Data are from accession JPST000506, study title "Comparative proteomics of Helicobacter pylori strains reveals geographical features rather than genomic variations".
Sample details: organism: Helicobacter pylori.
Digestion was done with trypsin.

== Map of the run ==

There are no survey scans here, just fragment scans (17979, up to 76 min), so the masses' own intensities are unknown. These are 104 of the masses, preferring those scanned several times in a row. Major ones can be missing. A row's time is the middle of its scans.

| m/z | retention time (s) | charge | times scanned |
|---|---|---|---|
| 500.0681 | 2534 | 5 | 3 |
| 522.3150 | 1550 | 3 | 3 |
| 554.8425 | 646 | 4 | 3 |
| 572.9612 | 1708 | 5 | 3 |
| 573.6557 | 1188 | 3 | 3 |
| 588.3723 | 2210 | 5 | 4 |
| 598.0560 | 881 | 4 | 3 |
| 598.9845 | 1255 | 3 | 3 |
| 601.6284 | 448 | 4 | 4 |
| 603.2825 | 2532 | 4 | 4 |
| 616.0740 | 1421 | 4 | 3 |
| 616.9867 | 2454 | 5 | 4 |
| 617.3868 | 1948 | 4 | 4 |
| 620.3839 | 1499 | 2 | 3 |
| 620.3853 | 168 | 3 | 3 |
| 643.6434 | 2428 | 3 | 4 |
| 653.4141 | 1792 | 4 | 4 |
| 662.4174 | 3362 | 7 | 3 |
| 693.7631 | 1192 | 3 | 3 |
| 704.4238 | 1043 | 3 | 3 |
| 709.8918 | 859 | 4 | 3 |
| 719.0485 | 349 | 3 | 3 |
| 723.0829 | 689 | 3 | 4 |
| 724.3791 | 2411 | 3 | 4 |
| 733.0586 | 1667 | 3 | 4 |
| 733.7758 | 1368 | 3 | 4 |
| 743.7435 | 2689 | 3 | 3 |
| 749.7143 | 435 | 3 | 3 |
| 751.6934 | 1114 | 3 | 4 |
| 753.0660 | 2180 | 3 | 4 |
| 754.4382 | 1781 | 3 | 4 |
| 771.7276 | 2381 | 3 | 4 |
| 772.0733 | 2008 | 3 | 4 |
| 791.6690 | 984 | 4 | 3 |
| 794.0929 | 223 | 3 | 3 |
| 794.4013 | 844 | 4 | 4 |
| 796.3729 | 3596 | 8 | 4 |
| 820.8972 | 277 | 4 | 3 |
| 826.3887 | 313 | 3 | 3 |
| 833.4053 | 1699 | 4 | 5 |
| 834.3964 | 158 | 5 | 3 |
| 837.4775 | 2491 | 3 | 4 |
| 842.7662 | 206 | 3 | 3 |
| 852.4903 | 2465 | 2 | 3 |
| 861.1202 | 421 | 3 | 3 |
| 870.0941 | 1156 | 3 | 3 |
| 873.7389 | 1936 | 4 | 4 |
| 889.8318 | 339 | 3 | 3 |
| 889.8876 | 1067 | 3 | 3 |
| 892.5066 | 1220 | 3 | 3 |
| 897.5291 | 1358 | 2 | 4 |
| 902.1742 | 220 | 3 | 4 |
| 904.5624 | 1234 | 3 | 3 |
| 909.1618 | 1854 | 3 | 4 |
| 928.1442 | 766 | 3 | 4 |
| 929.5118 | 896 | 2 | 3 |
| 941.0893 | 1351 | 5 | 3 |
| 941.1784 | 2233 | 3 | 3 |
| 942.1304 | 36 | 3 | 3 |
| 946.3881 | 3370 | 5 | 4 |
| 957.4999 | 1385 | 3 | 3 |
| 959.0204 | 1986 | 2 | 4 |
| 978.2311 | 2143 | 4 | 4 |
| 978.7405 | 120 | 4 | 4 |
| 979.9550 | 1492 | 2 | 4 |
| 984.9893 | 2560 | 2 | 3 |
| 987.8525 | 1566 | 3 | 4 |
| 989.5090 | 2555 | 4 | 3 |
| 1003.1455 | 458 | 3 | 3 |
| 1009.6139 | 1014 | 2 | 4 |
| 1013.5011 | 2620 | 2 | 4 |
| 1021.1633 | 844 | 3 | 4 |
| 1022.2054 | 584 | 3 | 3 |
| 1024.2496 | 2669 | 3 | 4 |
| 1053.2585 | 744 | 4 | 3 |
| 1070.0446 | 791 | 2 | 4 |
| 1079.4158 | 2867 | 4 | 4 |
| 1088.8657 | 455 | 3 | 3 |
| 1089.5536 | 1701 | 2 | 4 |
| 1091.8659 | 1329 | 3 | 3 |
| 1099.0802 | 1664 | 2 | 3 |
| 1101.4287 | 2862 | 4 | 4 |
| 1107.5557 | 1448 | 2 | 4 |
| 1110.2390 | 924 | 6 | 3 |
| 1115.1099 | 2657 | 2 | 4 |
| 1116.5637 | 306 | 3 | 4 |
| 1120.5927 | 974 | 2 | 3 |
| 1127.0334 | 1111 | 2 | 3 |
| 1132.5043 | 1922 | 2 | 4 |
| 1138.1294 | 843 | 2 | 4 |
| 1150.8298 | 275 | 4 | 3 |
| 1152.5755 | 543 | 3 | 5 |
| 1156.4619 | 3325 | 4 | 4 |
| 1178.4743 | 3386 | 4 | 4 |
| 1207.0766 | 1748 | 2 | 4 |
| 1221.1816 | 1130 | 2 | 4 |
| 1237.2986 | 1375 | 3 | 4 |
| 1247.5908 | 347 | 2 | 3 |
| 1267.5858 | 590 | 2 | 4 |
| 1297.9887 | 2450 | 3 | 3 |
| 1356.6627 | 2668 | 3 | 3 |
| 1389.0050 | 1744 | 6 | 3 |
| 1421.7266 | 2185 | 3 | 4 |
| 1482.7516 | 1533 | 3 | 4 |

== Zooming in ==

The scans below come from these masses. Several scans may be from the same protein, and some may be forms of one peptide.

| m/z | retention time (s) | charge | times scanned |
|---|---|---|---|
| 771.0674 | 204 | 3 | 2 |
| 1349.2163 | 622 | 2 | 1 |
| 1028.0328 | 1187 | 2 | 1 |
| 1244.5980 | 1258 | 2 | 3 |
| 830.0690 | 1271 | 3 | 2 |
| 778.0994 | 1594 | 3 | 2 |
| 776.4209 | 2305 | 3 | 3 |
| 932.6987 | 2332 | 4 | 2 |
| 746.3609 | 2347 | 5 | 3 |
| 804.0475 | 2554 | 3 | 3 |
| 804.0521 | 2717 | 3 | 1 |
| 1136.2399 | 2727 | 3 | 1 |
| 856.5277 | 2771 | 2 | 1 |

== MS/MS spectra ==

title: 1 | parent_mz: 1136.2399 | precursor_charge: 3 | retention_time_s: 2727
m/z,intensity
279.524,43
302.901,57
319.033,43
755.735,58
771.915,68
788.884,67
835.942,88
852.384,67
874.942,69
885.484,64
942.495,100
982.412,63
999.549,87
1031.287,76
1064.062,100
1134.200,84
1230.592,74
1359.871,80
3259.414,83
Best hit: SLIEALIHAGAHLDTQVNIEWLDSENFNEK
Confidence: tentative
Could also be: -
From: CTP synthase (pyrG, Q9ZM99), if the peptide is right
Ions assigned:
- 982.41: y8
- 771.92: b15++
- 835.94: b16++
- 885.48: b17++
- 942.50: b18++

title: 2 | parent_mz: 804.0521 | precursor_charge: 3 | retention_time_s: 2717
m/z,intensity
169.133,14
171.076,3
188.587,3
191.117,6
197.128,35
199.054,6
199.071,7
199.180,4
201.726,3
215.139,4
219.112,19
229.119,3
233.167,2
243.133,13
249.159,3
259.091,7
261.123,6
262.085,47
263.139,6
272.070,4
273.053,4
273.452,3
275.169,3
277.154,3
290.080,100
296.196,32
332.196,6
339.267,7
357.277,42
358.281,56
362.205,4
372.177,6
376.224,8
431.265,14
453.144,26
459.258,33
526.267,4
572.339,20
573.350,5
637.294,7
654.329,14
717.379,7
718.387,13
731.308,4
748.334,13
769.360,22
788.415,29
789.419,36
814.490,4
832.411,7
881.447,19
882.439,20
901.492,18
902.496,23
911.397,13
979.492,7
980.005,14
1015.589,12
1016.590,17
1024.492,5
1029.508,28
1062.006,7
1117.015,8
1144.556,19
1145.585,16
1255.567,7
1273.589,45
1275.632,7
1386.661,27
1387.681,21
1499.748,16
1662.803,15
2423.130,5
Best hit: C(+57.02)EYPVVYLIEDFIDQNHQK
Confidence: firm
Could also be: -
From: a variant or close relative of CTP synthase (pyrG, Q9ZM99)
Ions assigned:
- 275.17: y2
- 526.27: y4
- 654.33: y5
- 769.36: y6
- 882.44: y7
- 1029.51: y8
- 1144.56: y9
- 1273.59: y10
- 637.29: y10++
- 1386.66: y11
- 1499.75: y12
- 1662.80: y13
- 881.45: y14++
- 979.49: y16++
- 290.08: b2
- 453.14: b3
- 748.33: b6
- 911.40: b7
- 1024.49: b8
- 1255.57: y10-H2O
- 272.07: b2-H2O
- 262.09: a2
- 169.13: internal PV-CO
- 197.13: internal PV
- 215.14: internal IE-CO
- 229.12: internal ID
- 243.13: internal IE
- 249.16: internal YL-CO
- 261.12: internal YP
- 263.14: internal VY
- 277.15: internal YL
- 296.20: internal PVV
- 362.21: internal VVY
- 376.22: internal VYL
- 459.26: internal YPVV

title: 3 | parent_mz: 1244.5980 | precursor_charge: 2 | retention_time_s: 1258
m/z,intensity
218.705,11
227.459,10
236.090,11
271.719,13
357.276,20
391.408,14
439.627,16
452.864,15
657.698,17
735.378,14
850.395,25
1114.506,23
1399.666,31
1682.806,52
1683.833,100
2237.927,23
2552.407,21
Best hit: ALIGFC(+57.02)GSPWTLATYMIEGEGSK
Confidence: tentative
Could also be: -
From: Uroporphyrinogen decarboxylase (hemE, O25325), if the peptide is right
Ions assigned:
- 850.40: y8
- 1114.51: y10
- 1399.67: y13
- 1682.81: y15

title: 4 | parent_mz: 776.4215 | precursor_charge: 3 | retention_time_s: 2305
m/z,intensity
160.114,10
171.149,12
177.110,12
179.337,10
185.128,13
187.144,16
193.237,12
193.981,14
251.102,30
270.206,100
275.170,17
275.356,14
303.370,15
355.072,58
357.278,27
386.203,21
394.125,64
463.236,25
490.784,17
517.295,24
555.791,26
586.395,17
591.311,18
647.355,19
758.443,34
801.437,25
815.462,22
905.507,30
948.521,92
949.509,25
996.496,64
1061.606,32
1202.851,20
Best hit: TPIAQEEVGALALEFGAIIEQK
Confidence: tentative
Could also be: -
From: phosphoglycolate phosphatase (HG562_05915, A0AAE7TRI5), if the peptide is right
Ions assigned:
- 275.17: y2
- 517.30: y4
- 758.44: y7
- 905.51: y8
- 996.50: b10
- 386.20: y3-H2O

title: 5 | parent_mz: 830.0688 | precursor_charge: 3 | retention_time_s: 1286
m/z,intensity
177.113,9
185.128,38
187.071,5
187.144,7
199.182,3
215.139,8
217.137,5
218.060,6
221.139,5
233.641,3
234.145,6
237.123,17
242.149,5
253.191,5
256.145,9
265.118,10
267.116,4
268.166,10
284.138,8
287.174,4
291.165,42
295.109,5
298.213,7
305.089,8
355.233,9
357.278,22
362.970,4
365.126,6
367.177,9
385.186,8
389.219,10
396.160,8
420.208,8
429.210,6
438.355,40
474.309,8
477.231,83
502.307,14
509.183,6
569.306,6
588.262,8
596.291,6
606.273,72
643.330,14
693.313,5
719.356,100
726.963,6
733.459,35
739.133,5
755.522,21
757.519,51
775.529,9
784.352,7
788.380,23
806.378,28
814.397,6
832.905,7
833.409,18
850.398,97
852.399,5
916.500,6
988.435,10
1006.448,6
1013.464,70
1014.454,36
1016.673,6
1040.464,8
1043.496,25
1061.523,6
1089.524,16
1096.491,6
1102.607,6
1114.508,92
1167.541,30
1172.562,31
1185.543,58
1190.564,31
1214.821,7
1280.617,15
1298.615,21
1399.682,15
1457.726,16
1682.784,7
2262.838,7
Best hit: ALIGFC(+57.02)GSPWTLATYMIEGEGSK
Confidence: firm
Could also be: -
From: Uroporphyrinogen decarboxylase (hemE, O25325)
Ions assigned:
- 234.15: y2
- 291.17: y3
- 420.21: y4
- 477.23: y5
- 606.27: y6
- 850.40: y8
- 1013.46: y9
- 1114.51: y10
- 1185.54: y11
- 1298.62: y12
- 1399.68: y13
- 1682.78: y15
- 185.13: b2
- 298.21: b3
- 355.23: b4
- 502.31: b5
- 719.36: b7
- 806.38: b8
- 1089.52: b10
- 1190.56: b11
- 588.26: y6-H2O
- 1096.49: y10-H2O
- 1167.54: y11-H2O
- 1280.62: y12-H2O
- 832.91: y15-H2O++
- 788.38: b8-H2O
- 1172.56: b11-H2O
- 1457.73: b14-H2O
- 474.31: a5
- 1061.52: a10
- 187.07: internal EG
- 187.14: internal TL-CO
- 215.14: internal TL
- 218.06: internal C(+57.02)G
- 237.12: internal TY-CO
- 256.15: internal PW-CO
- 265.12: internal TY
- 267.12: internal YM-CO
- 284.14: internal PW
- 295.11: internal YM
- 305.09: internal C(+57.02)GS
- 365.13: internal GFC(+57.02)
- 367.18: internal PWT-H2O
- 385.19: internal PWT
- 396.16: internal TYM
- 569.31: internal PWTLA

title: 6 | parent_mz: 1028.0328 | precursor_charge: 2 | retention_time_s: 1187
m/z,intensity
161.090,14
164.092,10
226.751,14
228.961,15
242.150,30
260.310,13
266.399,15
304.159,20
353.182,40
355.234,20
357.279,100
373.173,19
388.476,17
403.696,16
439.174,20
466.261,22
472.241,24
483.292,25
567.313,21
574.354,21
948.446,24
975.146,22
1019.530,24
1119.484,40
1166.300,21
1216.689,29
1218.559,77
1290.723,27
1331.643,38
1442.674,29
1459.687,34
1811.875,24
Best hit: QLQLIQLVEVLEDDDER
Confidence: good
Could also be: -
From: a variant or close relative of Transcription termination/antitermination protein NusA (nusA, P55977)
Ions assigned:
- 304.16: y2
- 1119.48: y9
- 1218.56: y10
- 1331.64: y11
- 1459.69: y12
- 242.15: b2
- 483.29: b4
- 1442.67: y12-NH3
- 353.18: b3-NH3
- 466.26: b4-NH3
- 1019.53: precursor-NH3++
- 355.23: internal LQL

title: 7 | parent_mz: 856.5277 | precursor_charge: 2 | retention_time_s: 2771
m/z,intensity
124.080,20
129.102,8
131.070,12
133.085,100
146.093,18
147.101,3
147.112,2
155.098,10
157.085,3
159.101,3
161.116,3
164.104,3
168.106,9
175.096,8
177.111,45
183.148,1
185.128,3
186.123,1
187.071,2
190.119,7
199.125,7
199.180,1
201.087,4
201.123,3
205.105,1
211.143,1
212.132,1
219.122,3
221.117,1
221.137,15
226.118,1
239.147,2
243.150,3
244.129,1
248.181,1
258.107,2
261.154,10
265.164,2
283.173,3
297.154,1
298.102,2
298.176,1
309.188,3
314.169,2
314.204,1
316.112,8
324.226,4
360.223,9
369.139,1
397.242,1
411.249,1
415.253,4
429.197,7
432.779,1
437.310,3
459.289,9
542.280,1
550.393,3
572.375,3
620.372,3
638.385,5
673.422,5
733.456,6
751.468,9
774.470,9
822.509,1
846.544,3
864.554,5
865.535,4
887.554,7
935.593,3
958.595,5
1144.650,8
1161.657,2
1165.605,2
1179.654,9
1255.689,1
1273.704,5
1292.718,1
Best hit: unidentified
Part of the spectrum fits: EGKPLLIIAEDIEGEALTTLVVNK/3 at m/z 855.82, with y1 147.11, b2 187.07, y2 261.15, y3 360.22, y5 572.38, b6 638.39, y6 673.42, b7 751.47, y7 774.47, b8 864.55, y8 887.55, b9 935.59, y9 958.60, y11 1144.65, y12 1273.70

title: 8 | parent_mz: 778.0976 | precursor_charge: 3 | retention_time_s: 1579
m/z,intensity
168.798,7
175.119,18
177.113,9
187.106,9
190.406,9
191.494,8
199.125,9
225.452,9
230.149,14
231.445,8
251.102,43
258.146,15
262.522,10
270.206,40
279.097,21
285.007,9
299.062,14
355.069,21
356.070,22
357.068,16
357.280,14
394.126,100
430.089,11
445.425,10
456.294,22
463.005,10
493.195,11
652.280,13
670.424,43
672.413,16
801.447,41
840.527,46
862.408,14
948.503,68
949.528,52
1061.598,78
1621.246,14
Best hit: (+57.02)-SIYAC(+57.02)PILFLQEGILTPIAR
Confidence: speculative
Could also be: -
From: CTP synthase (pyrG, Q9ZM99), if the peptide is right
Ions assigned:
- 175.12: y1
- 456.29: y4
- 670.42: y6
- 840.53: y8
- 258.15: b2
- 652.28: b5
- 862.41: b7
- 230.15: a2

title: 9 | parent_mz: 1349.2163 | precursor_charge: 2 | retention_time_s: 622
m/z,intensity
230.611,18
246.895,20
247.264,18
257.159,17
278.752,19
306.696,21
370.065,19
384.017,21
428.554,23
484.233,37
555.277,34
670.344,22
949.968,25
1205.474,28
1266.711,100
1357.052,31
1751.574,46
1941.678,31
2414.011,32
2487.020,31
Best hit: (-17.03)-QVSSVALNPFELYPQNLVNLNVQK
Confidence: tentative
Could also be: -
From: a variant or close relative of Phosphoglucosamine mutase (glmM, P25177), if the peptide is right
Ions assigned:
- 1266.71: y11
- 484.23: b5
- 555.28: b6
- 257.16: y2-H2O

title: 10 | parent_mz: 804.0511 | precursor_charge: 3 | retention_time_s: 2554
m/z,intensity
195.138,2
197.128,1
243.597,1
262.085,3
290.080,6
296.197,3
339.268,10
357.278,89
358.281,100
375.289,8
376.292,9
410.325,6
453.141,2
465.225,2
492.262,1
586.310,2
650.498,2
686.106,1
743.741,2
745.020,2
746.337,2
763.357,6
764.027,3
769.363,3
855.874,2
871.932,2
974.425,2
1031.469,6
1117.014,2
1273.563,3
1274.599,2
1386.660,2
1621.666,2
Same precursor as scan 2, but 3 min earlier. The peaks in common include scan 2's b2, b3, y6, y10 and y11.
Best hit: C(+57.02)EYPVVYLIEDFIDQNHQK
Confidence: good
Could also be: -
From: a variant or close relative of CTP synthase (pyrG, Q9ZM99)
Ions assigned:
- 769.36: y6
- 1273.56: y10
- 1386.66: y11
- 290.08: b2
- 453.14: b3
- 262.09: a2

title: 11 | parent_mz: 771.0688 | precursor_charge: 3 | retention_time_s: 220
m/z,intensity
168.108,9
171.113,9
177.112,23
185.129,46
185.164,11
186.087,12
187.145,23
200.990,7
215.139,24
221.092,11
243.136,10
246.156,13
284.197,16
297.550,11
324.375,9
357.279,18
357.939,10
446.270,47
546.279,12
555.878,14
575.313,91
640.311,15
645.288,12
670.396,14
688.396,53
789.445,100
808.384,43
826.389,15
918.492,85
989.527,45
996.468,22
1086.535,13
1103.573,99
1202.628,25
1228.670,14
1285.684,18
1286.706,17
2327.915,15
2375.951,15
Best hit: LAVFDFDSTLVNAETIESLAR
Confidence: firm
Could also be: -
From: Phosphoserine phosphatase (BIZ48_03130, A0A1Q9J9Z7)
Ions assigned:
- 246.16: y2
- 446.27: y4
- 575.31: y5
- 688.40: y6
- 789.45: y7
- 918.49: y8
- 989.53: y9
- 1103.57: y10
- 1202.63: y11
- 185.13: b2
- 284.20: b3
- 808.38: b7
- 996.47: b9
- 670.40: y6-H2O
- 1086.54: y10-NH3
- 171.11: internal AV
- 186.09: internal NA
- 187.15: internal TL-CO
- 215.14: internal TL
- 243.14: internal IE

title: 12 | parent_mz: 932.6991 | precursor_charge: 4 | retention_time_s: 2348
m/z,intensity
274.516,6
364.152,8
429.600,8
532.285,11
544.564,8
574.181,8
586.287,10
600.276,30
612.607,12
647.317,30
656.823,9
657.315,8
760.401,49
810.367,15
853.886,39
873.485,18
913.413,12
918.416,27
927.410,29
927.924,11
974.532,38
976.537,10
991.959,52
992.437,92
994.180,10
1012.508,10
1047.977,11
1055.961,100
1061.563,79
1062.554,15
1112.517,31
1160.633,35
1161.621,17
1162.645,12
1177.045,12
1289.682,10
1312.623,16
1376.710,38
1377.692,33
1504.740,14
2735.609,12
Best hit: VREFTQDDAHIFC(+57.02)SFEQIQSEVSTILDFTHK
Confidence: fair
Could also be: -
Ions assigned:
- 647.32: y5
- 760.40: y6
- 873.49: y7
- 974.53: y8
- 1061.56: y9
- 1160.63: y10
- 1289.68: y11
- 1376.71: y12
- 532.29: b4
- 600.28: b10++
- 1312.62: b11
- 656.82: b11++
- 810.37: b13++
- 853.89: b14++
- 927.41: b15++
- 1055.96: b17++
- 1112.52: b18++
- 918.42: b15-H2O++
- 364.15: internal SFE

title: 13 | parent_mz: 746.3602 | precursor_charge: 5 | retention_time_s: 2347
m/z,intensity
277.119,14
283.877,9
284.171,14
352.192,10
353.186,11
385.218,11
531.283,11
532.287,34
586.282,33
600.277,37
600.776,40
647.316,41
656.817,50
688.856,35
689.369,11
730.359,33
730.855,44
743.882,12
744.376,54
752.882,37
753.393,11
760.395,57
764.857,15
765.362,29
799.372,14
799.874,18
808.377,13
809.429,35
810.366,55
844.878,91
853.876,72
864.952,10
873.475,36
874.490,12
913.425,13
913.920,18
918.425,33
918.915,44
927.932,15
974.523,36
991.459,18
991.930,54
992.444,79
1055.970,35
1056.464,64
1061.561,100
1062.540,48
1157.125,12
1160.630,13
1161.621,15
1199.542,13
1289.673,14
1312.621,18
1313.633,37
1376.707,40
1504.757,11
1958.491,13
Best hit: VREFTQDDAHIFC(+57.02)SFEQIQSEVSTILDFTHK
Confidence: fair
Could also be: -
Ions assigned:
- 284.17: y2
- 647.32: y5
- 760.40: y6
- 873.48: y7
- 974.52: y8
- 1061.56: y9
- 531.28: y9++
- 1160.63: y10
- 1289.67: y11
- 1376.71: y12
- 688.86: y12++
- 1504.76: y13
- 752.88: y13++
- 809.43: y14++
- 385.22: b3
- 532.29: b4
- 991.46: b8
- 1199.54: b10
- 600.28: b10++
- 1312.62: b11
- 656.82: b11++
- 730.36: b12++
- 810.37: b13++
- 853.88: b14++
- 991.93: b16++
- 1055.97: b17++
- 743.88: y13-H2O++
- 864.95: y15-NH3++
- 744.38: b6-NH3
- 844.88: b14-H2O++
- 918.43: b15-H2O++
- 918.92: b15-NH3++
- 277.12: internal EF
- 600.78: b10++ 13C
- 730.86: b12++ 13C
- 1056.46: b17++ 13C

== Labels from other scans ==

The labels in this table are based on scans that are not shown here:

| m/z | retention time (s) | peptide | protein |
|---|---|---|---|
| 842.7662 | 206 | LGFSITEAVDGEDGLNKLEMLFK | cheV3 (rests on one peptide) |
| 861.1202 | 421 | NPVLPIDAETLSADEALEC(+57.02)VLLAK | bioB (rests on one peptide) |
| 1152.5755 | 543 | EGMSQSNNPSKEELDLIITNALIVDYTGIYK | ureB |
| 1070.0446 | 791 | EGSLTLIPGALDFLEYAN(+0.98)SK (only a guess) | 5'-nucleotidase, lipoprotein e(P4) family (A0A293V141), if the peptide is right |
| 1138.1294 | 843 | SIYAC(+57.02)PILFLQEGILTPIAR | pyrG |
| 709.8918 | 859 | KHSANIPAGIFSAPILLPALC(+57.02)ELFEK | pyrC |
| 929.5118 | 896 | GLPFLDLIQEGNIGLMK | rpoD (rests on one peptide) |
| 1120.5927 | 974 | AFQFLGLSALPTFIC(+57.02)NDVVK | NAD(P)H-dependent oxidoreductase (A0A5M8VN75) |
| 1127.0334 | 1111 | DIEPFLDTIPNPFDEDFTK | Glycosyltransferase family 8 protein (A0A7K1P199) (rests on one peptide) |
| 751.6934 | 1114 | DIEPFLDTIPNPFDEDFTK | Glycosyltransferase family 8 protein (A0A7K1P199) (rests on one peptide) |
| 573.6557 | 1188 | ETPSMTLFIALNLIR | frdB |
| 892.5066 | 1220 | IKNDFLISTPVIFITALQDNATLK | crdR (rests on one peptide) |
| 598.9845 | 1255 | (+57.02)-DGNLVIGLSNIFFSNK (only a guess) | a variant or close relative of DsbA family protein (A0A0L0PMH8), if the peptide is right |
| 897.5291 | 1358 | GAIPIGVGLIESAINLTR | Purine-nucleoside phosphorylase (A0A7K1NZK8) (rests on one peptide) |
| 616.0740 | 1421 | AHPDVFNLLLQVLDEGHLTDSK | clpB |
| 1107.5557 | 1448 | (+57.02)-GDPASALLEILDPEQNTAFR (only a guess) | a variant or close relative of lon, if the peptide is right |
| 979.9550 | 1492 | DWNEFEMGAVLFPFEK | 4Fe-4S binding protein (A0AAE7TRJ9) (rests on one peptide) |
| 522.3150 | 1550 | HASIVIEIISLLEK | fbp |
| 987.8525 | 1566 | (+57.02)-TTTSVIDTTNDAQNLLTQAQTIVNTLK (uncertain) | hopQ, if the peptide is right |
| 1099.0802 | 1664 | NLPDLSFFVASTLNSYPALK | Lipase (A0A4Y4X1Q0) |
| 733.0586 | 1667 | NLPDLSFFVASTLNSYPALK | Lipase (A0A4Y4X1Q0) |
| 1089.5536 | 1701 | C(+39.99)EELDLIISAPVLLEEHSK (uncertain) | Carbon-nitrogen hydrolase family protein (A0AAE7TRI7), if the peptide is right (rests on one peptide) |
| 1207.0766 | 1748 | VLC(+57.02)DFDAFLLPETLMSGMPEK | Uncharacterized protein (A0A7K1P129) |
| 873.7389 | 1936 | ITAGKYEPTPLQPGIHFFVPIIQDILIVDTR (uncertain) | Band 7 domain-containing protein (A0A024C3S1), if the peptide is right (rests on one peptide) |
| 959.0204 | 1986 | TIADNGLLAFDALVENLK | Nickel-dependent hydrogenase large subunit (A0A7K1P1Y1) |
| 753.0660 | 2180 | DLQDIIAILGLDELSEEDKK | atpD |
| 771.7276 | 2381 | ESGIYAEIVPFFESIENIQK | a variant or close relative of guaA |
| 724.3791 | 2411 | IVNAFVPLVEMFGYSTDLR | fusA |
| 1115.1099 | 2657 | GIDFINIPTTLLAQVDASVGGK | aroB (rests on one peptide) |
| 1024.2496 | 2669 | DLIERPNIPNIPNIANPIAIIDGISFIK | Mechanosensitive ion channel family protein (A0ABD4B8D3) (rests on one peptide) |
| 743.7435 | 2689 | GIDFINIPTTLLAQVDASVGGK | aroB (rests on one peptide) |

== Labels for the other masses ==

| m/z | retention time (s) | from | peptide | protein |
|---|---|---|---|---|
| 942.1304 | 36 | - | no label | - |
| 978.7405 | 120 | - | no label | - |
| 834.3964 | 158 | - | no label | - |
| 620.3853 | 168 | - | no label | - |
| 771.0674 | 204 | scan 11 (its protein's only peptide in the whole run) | LAVFDFDSTLVNAETIESLAR | Phosphoserine phosphatase (A0A1Q9J9Z7) (rests on one peptide) |
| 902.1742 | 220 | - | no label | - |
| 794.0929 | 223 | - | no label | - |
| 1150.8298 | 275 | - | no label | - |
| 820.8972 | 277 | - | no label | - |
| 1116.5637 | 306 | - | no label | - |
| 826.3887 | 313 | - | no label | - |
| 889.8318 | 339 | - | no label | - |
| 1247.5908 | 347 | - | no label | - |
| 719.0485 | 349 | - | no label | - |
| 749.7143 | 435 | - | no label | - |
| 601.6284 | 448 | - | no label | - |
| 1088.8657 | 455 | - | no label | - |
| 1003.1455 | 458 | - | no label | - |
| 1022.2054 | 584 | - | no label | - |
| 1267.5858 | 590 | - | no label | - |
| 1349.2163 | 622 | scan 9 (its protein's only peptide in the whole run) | (-17.03)-QVSSVALNPFELYPQNLVNLNVQK (uncertain) | a variant or close relative of glmM, if the peptide is right (rests on one peptide) |
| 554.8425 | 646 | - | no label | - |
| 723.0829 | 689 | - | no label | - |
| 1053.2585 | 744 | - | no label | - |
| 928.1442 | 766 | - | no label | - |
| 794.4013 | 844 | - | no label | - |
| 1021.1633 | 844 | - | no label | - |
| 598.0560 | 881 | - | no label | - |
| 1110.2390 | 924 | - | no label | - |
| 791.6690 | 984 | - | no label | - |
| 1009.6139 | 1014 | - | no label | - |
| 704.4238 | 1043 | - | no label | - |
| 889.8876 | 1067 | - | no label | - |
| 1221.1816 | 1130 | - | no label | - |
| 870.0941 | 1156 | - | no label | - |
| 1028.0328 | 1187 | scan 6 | QLQLIQLVEVLEDDDER | a variant or close relative of nusA |
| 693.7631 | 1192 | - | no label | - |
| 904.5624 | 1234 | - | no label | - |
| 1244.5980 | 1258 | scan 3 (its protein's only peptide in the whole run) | ALIGFC(+57.02)GSPWTLATYMIEGEGSK (uncertain) | hemE, if the peptide is right (rests on one peptide) |
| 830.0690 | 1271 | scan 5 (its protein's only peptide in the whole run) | ALIGFC(+57.02)GSPWTLATYMIEGEGSK | hemE (rests on one peptide) |
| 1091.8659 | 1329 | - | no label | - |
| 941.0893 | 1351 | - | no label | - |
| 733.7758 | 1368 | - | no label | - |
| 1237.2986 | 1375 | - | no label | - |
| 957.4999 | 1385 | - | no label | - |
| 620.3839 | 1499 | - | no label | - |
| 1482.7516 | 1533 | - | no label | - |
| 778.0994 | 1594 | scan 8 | (+57.02)-SIYAC(+57.02)PILFLQEGILTPIAR (only a guess) | pyrG, if the peptide is right |
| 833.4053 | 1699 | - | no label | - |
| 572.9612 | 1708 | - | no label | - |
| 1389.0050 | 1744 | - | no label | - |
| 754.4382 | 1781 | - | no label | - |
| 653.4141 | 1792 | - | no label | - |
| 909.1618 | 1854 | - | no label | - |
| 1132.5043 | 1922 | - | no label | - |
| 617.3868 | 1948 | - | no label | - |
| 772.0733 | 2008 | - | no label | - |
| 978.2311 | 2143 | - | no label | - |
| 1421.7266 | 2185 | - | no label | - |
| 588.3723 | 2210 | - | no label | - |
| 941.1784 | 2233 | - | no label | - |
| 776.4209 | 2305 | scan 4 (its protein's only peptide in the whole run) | TPIAQEEVGALALEFGAIIEQK (uncertain) | phosphoglycolate phosphatase (A0AAE7TRI5), if the peptide is right (rests on one peptide) |
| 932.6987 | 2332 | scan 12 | VREFTQDDAHIFC(+57.02)SFEQIQSEVSTILDFTHK (uncertain) | - |
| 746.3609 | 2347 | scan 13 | VREFTQDDAHIFC(+57.02)SFEQIQSEVSTILDFTHK (uncertain) | - |
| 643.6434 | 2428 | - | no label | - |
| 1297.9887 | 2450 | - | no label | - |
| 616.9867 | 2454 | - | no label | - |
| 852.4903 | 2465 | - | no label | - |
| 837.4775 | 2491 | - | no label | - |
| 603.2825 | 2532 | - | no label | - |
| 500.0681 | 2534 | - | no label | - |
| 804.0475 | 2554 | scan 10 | C(+57.02)EYPVVYLIEDFIDQNHQK | a variant or close relative of pyrG |
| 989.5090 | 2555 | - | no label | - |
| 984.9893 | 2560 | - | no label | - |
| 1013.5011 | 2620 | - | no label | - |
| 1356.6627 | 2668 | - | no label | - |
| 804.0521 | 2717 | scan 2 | C(+57.02)EYPVVYLIEDFIDQNHQK | a variant or close relative of pyrG |
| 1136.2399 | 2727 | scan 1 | SLIEALIHAGAHLDTQVNIEWLDSENFNEK (uncertain) | pyrG, if the peptide is right |
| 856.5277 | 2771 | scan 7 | no label | - |
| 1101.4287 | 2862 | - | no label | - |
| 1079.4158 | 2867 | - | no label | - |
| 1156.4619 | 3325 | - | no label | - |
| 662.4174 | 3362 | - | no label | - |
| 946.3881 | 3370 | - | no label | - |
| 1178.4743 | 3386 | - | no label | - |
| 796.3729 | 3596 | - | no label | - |